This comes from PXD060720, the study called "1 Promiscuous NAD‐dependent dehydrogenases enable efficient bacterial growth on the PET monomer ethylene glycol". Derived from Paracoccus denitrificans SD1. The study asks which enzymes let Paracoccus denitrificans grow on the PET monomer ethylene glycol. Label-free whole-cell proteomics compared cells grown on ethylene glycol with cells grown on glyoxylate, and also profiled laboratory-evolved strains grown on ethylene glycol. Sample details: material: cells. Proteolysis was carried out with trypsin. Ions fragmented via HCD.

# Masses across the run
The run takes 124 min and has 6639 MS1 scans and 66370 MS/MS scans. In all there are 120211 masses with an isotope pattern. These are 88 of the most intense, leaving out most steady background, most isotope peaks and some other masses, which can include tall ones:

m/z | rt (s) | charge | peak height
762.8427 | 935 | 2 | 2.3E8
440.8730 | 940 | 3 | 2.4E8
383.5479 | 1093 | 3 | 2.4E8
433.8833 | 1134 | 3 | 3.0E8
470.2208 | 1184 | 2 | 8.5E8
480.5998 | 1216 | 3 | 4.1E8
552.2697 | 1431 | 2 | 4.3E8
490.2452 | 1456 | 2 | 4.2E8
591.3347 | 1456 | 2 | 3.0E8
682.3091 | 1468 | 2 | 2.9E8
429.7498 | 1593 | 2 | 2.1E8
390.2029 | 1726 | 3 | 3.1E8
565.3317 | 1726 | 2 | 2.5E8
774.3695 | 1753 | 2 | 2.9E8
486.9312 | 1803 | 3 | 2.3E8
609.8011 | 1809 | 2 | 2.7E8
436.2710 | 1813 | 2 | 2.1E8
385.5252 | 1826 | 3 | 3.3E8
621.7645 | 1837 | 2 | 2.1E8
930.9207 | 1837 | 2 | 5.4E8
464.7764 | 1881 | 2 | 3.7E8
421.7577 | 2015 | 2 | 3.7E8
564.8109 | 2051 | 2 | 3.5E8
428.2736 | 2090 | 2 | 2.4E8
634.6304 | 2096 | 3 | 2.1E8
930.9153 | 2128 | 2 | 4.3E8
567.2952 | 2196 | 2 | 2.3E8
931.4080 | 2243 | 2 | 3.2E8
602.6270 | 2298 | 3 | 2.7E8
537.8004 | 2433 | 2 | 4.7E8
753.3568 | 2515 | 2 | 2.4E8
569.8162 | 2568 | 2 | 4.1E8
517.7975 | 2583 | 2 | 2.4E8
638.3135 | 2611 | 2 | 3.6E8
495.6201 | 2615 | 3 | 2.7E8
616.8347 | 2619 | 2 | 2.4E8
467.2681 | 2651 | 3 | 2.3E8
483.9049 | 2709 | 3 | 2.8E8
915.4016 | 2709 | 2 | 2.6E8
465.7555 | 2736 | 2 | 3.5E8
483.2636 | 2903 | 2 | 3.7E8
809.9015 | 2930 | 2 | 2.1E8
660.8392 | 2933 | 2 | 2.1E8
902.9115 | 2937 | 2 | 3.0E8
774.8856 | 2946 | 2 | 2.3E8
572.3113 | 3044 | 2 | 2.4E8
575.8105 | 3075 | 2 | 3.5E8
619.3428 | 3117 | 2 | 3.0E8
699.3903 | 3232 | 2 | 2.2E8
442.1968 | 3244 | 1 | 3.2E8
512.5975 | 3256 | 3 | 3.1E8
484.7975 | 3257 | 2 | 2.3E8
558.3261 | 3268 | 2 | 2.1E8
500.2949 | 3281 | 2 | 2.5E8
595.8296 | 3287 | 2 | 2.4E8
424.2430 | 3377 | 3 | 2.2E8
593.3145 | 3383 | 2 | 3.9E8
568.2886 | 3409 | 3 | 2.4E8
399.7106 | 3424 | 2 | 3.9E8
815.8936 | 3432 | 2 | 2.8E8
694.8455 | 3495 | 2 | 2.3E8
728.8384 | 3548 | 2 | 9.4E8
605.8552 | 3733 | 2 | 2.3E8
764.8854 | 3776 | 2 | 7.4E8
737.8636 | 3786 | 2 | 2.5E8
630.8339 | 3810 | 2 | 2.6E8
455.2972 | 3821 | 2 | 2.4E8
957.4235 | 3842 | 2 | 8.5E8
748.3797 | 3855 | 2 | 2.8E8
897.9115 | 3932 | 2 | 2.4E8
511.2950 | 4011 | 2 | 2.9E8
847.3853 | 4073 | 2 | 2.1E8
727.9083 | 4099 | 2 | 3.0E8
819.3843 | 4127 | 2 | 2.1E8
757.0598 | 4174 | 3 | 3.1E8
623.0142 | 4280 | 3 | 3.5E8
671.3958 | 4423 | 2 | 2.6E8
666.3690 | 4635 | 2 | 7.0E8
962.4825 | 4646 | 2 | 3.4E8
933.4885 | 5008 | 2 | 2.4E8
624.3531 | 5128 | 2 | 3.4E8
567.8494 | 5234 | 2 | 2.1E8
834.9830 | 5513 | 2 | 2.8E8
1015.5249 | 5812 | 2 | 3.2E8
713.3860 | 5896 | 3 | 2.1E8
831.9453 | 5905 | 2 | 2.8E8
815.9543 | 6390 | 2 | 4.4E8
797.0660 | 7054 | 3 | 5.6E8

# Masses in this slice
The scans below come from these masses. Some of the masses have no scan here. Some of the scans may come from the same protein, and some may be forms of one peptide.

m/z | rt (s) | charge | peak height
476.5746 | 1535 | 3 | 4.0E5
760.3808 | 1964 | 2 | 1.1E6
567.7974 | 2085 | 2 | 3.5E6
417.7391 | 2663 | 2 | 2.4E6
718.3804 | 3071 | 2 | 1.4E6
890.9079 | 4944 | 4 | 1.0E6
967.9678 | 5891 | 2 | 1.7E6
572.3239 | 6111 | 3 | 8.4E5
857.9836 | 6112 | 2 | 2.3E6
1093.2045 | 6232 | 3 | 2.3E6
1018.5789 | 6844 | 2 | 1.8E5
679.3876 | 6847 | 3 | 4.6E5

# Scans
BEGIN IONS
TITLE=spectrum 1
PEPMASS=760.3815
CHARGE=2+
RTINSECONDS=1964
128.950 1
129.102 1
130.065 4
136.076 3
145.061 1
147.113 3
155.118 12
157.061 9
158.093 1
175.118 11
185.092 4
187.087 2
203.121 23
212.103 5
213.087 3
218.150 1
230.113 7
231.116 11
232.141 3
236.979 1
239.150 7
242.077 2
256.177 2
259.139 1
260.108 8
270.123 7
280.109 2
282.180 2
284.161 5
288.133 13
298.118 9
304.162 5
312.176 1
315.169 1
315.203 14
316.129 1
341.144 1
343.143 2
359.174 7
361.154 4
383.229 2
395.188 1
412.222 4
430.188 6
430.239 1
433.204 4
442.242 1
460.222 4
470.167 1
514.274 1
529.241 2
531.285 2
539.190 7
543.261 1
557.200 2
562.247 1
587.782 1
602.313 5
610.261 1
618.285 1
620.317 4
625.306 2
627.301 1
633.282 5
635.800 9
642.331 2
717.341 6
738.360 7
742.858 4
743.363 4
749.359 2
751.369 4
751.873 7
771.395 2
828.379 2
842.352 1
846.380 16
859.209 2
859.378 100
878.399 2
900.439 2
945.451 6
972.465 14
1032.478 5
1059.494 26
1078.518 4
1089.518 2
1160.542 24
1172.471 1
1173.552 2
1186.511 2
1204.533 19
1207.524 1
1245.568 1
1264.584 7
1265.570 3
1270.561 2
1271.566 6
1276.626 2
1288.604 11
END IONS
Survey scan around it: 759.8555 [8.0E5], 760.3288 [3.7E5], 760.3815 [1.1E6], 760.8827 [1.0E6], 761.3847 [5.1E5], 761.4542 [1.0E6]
Annotated peaks:
175.118  y1 +R
620.317  y6
749.359  y7 +E
878.399  y8 +E
1078.518  y10 +TV
1264.584  y12 +GE
256.177  b2 +VR
442.242  b4 +GE
771.395  b7 +TVE
900.439  b8 +E
1173.552  b11 +MAA
158.093  y1-NH3
259.139  y2-NH3
602.313  y6-H2O
239.150  b2-NH3
751.369  precursor-H2O++
751.873  precursor-NH3++
Assignment: VRGETVEEMAAATR - probable
From: Anthranilate phosphoribosyltransferase (trpD, A1B3Y5)
Probable co-eluting peptide: VMQTSLPEAEEER/2 at m/z 759.86, with b2 231.116, y2 304.162, b3 359.174, y3 433.204, b4 460.222, y4 562.247, y5 633.282, y7 859.378, y8 972.465, y9 1059.494, y10 1160.542, y11 1288.604

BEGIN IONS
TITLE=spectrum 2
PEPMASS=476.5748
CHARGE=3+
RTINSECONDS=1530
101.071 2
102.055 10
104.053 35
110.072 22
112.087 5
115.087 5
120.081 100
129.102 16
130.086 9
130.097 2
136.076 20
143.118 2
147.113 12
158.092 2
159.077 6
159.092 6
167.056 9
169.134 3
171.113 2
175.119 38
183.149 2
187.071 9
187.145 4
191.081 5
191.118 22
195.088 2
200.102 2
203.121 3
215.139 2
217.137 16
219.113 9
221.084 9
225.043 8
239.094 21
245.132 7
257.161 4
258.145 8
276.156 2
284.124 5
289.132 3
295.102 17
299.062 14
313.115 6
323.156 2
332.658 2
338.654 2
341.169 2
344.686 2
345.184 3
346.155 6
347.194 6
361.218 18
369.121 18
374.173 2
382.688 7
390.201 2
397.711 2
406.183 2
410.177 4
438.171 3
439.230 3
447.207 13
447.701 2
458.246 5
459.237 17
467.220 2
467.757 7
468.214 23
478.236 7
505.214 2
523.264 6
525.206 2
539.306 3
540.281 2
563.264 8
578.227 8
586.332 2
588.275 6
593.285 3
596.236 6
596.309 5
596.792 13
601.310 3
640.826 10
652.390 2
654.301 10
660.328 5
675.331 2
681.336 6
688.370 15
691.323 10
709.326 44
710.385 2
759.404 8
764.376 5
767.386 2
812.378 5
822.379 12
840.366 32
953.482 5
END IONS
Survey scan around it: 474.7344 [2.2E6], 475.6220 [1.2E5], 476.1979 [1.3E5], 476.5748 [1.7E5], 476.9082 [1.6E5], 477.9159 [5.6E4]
Annotated peaks:
147.113  y1 +K
276.156  y2 +E
347.194  y3 +A
478.236  y4 +M
688.370  y6 +PL
344.686  y6++
759.404  y7 +A
953.482  y9 +GH
640.826  y12++ +AQQ
219.113  b2 +FA
129.102  y1-H2O
130.086  y1-NH3
258.145  y2-H2O
596.309  y11-H2O++
596.792  y11-NH3++
191.118  a2
101.071  imm Q
102.055  imm E
104.053  imm M
110.072  imm H
120.081  imm F
Assignment: FAQQGHAPLMAEK - confident
From: Guanine deaminase (Pden_4260, A1B9Y0)

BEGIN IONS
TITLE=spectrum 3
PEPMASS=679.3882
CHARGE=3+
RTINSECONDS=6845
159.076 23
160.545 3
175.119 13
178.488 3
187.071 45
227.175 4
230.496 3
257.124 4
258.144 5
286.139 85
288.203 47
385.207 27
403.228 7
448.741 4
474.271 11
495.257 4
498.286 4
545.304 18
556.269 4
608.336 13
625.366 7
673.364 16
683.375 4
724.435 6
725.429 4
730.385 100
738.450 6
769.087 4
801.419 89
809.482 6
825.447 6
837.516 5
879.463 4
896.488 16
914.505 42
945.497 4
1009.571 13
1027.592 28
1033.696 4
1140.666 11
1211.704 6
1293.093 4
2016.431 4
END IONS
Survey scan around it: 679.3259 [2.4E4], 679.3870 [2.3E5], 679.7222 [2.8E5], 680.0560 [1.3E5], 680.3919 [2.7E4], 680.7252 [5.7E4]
Annotated peaks:
175.119  y1 +R
288.203  y2 +L
403.228  y3 +D
474.271  y4 +A
545.304  y5 +A
673.364  y6 +Q
730.385  y7 +G
801.419  y8 +A
914.505  y9 +I
1027.592  y10 +L
1140.666  y11 +L
1211.704  y12 +A
187.071  b2 +DA
286.139  b3 +V
385.207  b4 +V
498.286  b5 +L
683.375  b7 +NA
825.447  b9 +AA
896.488  b10 +A
1009.571  b11 +L
879.463  b10-NH3
159.076  a2
258.144  a3
227.175  int. LL
257.124  int. NAA
Assignment: DAVVLNAAAALLIAGQAADLR - confident
From: Anthranilate phosphoribosyltransferase (trpD, A1B3Y5)

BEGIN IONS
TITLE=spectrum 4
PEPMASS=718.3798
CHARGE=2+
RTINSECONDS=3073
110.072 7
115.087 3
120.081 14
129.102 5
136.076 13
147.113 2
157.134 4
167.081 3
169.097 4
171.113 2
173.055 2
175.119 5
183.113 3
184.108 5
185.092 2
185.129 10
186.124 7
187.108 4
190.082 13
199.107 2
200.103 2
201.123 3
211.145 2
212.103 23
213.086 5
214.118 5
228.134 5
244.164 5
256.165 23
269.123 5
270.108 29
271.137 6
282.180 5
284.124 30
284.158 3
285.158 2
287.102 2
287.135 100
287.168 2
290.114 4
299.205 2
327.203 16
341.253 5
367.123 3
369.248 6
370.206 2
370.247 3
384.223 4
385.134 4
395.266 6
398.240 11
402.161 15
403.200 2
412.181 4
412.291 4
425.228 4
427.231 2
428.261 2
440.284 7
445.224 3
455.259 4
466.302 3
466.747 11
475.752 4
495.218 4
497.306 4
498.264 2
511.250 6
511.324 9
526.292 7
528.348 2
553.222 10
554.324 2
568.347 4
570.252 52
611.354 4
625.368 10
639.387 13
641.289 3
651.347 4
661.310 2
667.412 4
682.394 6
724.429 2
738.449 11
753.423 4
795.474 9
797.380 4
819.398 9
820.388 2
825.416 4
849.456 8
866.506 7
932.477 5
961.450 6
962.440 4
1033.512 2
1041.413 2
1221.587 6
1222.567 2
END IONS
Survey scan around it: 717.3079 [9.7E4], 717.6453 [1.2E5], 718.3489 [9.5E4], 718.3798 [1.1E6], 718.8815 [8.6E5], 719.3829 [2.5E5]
Annotated peaks:
190.082  y2 +NG
287.135  y3 +P
402.161  y4 +D
570.252  y6 +PA
641.289  y7 +A
797.380  y9 +VG
185.129  b2 +LA
256.165  b3 +A
369.248  b4 +L
440.284  b5 +A
511.324  b6 +A
639.387  b7 +Q
738.449  b8 +V
795.474  b9 +G
866.506  b10 +A
173.055  y2-NH3
269.123  y3-H2O
270.108  y3-NH3
385.134  y4-NH3
553.222  y6-NH3
157.134  a2
341.253  a4
412.291  a5
169.097  int. AP
184.108  int. PN-CO
185.092  int. DP-CO
200.103  int. AQ
212.103  int. PN
213.086  int. DP
228.134  int. QV
284.124  int. PAD
285.158  int. QVG
327.203  int. AALA
370.206  int. AAQV
384.223  int. LAAQ
495.218  int. PADPN
Assignment: LAALAAQVGAPADPNG - confident
From: Anthranilate phosphoribosyltransferase (trpD, A1B3Y5)

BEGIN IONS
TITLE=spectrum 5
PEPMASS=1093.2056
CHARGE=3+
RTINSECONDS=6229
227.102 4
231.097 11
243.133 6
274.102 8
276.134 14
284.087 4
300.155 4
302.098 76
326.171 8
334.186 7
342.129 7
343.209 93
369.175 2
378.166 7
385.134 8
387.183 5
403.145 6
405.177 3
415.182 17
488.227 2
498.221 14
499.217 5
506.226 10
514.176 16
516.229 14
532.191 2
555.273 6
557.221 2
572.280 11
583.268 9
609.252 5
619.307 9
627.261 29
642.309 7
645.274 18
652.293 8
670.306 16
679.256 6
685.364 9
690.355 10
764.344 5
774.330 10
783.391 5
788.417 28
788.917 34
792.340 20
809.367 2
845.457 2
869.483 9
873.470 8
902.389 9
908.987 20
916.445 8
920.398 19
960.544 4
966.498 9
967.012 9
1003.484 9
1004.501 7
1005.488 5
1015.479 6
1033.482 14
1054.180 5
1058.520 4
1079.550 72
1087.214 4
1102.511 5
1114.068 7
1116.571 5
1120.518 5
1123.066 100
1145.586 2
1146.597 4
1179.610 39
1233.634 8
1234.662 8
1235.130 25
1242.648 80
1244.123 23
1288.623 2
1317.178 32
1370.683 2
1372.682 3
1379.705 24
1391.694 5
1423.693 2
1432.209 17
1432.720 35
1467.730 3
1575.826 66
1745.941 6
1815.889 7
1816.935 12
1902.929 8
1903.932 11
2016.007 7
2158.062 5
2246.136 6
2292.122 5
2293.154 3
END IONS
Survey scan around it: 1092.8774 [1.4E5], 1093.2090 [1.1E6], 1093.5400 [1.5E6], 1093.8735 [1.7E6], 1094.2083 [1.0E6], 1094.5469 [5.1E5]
Annotated peaks:
343.209  y3 +PAR
572.280  y6 +GGD
685.364  y7 +L
869.483  y9 +AI
1145.586  y11 +FE
1242.648  y12 +P
1379.705  y13 +H
690.355  y13++
1575.826  y15 +PV
788.417  y15++
1745.941  y17 +GL
873.470  y17++
908.987  y18++ +A
966.498  y19++ +D
1079.550  y21++ +PE
1123.066  y22++ +S
1179.610  y23++ +I
1317.178  y25++ +FQ
1432.209  y27++ +TE
302.098  b3 +DGE
415.182  b4 +I
516.229  b5 +T
645.274  b6 +E
792.340  b7 +F
920.398  b8 +Q
1033.482  b9 +I
1120.518  b10 +S
1114.068  y22-H2O++
1235.130  y24-NH3++
1372.682  y26-H2O++
1423.693  y27-NH3++
284.087  b3-H2O
498.221  b5-H2O
627.261  b6-H2O
774.330  b7-H2O
902.389  b8-H2O
1015.479  b9-H2O
1102.511  b10-H2O
1288.623  b24-NH3++
274.102  a3
764.344  a7
1005.488  a9
227.102  int. PE
231.097  int. TE
243.133  int. EI
276.134  int. FQ
300.155  int. GEI
334.186  int. PVH
342.129  int. PED
378.166  int. TEF
405.177  int. EFQ
506.226  int. TEFQ
583.268  int. PEDAGL
788.917  y15++ iso1
1432.720  y27++ iso1
Assignment: DGEITEFQISPEDAGLPVHPFEAILGGDPAR - confident
From: Anthranilate phosphoribosyltransferase (trpD, A1B3Y5)

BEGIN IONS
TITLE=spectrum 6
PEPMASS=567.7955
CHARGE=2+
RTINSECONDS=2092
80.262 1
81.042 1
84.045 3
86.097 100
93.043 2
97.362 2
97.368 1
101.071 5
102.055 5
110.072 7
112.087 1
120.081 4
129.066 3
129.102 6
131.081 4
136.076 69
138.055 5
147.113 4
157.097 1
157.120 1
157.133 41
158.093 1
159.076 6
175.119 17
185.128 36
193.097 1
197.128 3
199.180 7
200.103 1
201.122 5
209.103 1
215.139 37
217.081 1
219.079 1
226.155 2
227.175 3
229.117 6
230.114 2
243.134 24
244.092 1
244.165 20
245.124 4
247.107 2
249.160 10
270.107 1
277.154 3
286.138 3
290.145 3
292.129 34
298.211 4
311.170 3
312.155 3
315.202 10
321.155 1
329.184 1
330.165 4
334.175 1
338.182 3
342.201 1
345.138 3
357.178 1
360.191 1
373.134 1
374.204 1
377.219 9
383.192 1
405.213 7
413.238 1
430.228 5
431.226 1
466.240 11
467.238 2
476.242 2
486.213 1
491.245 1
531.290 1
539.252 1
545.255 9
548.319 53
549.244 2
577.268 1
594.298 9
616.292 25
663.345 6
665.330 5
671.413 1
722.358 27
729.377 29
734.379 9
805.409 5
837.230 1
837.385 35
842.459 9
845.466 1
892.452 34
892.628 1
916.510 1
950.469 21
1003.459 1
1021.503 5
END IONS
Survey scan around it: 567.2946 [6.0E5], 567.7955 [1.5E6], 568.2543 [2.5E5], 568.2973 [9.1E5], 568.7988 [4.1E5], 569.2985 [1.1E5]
Annotated peaks:
175.119  y1 +R
338.182  y2 +Y
466.240  y4 +GA
594.298  y5 +Q
665.330  y6 +A
722.358  y7 +G
837.385  y8 +D
950.469  y9 +L
185.128  b2 +AL
298.211  b3 +L
413.238  b4 +D
158.093  y1-NH3
321.155  y2-NH3
577.268  y5-NH3
157.133  a2
129.066  int. GA
199.180  int. LL-CO
200.103  int. AQ
201.122  int. LD-CO
227.175  int. LL
229.117  int. LD
244.092  int. DGA
286.138  int. LDG
292.129  int. GAY
342.201  int. LLD
357.178  int. LDGA
84.045  imm Q-NH3
86.097  imm L/I
101.071  imm Q
112.087  imm R-NH3
136.076  imm Y
Assignment: ALLDGAQGAYR - probable
From: Anthranilate phosphoribosyltransferase (trpD, A1B3Y5)

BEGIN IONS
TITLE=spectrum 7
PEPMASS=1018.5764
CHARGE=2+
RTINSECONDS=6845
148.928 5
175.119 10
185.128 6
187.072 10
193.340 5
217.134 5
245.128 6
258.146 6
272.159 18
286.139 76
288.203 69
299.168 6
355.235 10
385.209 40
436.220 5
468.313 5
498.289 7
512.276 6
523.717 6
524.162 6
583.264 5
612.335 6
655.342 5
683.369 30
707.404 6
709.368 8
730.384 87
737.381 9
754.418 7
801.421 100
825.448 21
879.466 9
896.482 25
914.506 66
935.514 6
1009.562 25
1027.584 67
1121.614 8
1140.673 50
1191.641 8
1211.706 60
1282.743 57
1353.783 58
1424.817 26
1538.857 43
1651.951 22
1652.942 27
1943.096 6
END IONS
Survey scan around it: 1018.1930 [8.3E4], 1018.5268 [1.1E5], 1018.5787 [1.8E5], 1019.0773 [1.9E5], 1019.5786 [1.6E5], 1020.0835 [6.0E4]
The same neutral mass as scan 3, in a different charge state and at about the same time. Recurring here: that scan's y1, y2, y7, y8, y9, y10, y11 and y12.
Annotated peaks:
175.119  y1 +R
288.203  y2 +L
730.384  y7
801.421  y8 +A
914.506  y9 +I
1027.584  y10 +L
1140.673  y11 +L
1211.706  y12 +A
1282.743  y13 +A
1353.783  y14 +A
1424.817  y15 +A
1538.857  y16 +N
1651.951  y17 +L
187.072  b2 +DA
286.139  b3 +V
385.209  b4 +V
498.289  b5 +L
612.335  b6 +N
683.369  b7 +A
754.418  b8 +A
825.448  b9 +A
896.482  b10 +A
1009.562  b11 +L
737.381  b8-NH3
879.466  b10-NH3
258.146  a3
185.128  int. AL
355.235  int. LIAG
1652.942  y17 iso1
Assignment: DAVVLNAAAALLIAGQAADLR - confident
From: Anthranilate phosphoribosyltransferase (trpD, A1B3Y5)

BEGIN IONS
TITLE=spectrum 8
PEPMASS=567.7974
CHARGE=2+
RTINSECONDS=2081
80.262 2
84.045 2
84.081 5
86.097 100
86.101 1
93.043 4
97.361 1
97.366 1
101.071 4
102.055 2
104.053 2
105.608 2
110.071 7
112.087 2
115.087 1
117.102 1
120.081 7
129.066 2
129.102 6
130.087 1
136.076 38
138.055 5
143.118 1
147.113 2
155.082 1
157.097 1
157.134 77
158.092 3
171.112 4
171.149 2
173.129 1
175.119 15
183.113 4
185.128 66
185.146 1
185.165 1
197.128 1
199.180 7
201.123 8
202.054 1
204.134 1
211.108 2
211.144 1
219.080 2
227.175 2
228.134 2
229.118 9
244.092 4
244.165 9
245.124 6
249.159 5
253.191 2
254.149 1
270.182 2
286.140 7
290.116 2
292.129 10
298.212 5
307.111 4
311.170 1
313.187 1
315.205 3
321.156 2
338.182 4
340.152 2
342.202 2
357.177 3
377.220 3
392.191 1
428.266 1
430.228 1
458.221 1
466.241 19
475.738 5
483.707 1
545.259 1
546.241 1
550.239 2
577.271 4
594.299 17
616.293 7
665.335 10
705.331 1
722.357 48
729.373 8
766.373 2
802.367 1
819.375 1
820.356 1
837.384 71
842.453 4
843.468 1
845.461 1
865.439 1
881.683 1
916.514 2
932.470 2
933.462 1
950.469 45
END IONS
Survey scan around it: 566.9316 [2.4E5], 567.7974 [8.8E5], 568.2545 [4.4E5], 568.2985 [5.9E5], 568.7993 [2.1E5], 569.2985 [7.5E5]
Same precursor as scan 6 and at about the same time. The peaks in common include scan 6's y1, y2, y4, y5, y6, y7, y8 and y9.
Annotated peaks:
175.119  y1 +R
338.182  y2 +Y
466.241  y4 +GA
594.299  y5 +Q
665.335  y6 +A
722.357  y7 +G
837.384  y8 +D
950.469  y9 +L
475.738  y9++
185.128  b2 +AL
298.212  b3 +L
158.092  y1-NH3
321.156  y2-NH3
392.191  y3-NH3
577.271  y5-NH3
705.331  y7-NH3
819.375  y8-H2O
820.356  y8-NH3
157.134  a2
129.066  int. GA
199.180  int. LL-CO
201.123  int. LD-CO
227.175  int. LL
229.118  int. LD
244.092  int. DGA
286.140  int. LDG
292.129  int. GAY
342.202  int. LLD
357.177  int. LDGA
84.045  imm Q-NH3
86.097  imm L/I
101.071  imm Q
112.087  imm R-NH3
136.076  imm Y
Assignment: ALLDGAQGAYR - confident
From: Anthranilate phosphoribosyltransferase (trpD, A1B3Y5)

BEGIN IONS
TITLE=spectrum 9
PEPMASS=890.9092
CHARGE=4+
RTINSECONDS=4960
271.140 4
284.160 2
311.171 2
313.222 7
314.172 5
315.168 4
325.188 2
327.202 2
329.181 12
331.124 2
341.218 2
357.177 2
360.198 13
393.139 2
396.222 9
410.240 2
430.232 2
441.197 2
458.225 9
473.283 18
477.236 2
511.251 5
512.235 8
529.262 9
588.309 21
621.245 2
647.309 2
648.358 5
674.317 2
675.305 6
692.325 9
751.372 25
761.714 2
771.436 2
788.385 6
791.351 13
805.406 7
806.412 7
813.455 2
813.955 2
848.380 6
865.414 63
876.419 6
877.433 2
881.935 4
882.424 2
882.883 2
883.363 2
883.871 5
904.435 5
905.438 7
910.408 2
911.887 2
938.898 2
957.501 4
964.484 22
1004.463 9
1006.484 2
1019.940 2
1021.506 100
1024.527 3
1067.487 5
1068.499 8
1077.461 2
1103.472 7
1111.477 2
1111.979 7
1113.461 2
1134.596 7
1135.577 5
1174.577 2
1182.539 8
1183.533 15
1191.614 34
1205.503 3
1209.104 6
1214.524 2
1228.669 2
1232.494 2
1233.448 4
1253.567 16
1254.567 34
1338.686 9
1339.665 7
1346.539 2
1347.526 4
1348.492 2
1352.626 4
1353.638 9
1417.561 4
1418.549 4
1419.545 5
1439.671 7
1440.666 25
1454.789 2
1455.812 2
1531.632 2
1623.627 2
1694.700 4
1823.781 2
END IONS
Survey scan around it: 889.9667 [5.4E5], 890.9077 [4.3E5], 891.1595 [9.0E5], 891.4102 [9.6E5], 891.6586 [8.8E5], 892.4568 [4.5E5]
Annotated peaks: -
Assignment: none found

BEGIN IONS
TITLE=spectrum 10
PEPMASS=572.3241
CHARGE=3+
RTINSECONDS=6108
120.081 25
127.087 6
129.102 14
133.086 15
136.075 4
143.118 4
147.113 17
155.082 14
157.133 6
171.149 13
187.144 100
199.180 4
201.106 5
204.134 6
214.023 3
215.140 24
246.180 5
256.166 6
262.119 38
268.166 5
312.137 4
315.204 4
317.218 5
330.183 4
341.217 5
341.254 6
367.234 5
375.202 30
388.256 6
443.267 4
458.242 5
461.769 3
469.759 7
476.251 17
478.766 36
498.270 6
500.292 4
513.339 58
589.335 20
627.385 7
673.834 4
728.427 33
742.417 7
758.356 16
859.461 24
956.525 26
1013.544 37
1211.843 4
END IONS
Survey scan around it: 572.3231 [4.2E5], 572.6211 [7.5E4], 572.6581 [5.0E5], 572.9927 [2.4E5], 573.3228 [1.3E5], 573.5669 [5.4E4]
Annotated peaks:
147.113  y1 +K
246.180  y2 +V
513.339  y5 +PGL
627.385  y6 +N
728.427  y7 +T
956.525  y9 +PM
478.766  y9++
1013.544  y10 +G
215.140  b2 +TI
476.251  b4 +FN
589.335  b5 +L
129.102  y1-H2O
341.254  y3-H2O
469.759  y9-H2O++
498.270  y10-H2O++
458.242  b4-H2O
742.417  b7-NH3
187.144  a2
127.087  int. GP-CO
155.082  int. GP
262.119  int. FN
268.166  int. LGP
341.217  int. NLL
367.234  int. PGLV
375.202  int. IFN
120.081  imm F
Assignment: TIFNLLGPMTNPGLVK - confident
From: Anthranilate phosphoribosyltransferase (trpD, A1B3Y5)

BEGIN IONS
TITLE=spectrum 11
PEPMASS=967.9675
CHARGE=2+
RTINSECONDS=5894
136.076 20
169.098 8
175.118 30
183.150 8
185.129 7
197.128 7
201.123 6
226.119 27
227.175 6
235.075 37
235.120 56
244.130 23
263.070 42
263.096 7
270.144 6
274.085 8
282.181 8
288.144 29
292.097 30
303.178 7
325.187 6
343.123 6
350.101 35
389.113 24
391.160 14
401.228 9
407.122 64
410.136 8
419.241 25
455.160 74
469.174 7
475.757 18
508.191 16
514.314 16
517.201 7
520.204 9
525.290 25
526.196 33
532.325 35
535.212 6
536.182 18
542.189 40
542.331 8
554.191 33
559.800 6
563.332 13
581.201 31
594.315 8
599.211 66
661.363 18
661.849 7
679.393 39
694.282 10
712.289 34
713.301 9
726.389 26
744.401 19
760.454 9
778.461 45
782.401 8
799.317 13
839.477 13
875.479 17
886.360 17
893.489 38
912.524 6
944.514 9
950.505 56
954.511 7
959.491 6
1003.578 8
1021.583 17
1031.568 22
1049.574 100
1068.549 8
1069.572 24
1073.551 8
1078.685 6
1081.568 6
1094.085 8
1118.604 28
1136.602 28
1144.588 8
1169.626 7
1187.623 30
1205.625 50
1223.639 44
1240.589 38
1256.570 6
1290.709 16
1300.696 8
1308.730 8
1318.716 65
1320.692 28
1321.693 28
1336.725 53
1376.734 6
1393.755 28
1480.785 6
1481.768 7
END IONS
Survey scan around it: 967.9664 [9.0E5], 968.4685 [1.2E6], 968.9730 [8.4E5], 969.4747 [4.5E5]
Annotated peaks: -
Assignment: unassigned

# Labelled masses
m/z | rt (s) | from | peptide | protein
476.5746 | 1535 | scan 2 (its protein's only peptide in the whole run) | FAQQGHAPLMAEK | Guanine deaminase (A1B9Y0) (rests on one peptide)
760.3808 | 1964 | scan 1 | VRGETVEEMAAATR | trpD
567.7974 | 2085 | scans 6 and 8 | ALLDGAQGAYR | trpD
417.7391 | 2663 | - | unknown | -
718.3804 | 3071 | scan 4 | LAALAAQVGAPADPNG | trpD
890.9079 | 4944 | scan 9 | unknown | -
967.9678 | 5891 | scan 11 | unknown | -
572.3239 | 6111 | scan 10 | TIFNLLGPMTNPGLVK | trpD
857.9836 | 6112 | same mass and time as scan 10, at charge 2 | TIFNLLGPMTNPGLVK | trpD
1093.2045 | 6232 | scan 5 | DGEITEFQISPEDAGLPVHPFEAILGGDPAR | trpD
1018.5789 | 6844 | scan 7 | DAVVLNAAAALLIAGQAADLR | trpD
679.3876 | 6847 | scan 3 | DAVVLNAAAALLIAGQAADLR | trpD

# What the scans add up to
- Scans 1, 3, 4, 5, 6, 7, 8 and 10: 6 peptides of Anthranilate phosphoribosyltransferase (trpD, A1B3Y5). These scans cover residues 50-63, 176-191, 243-273, 280-311 and 330-345 of its 345 residues.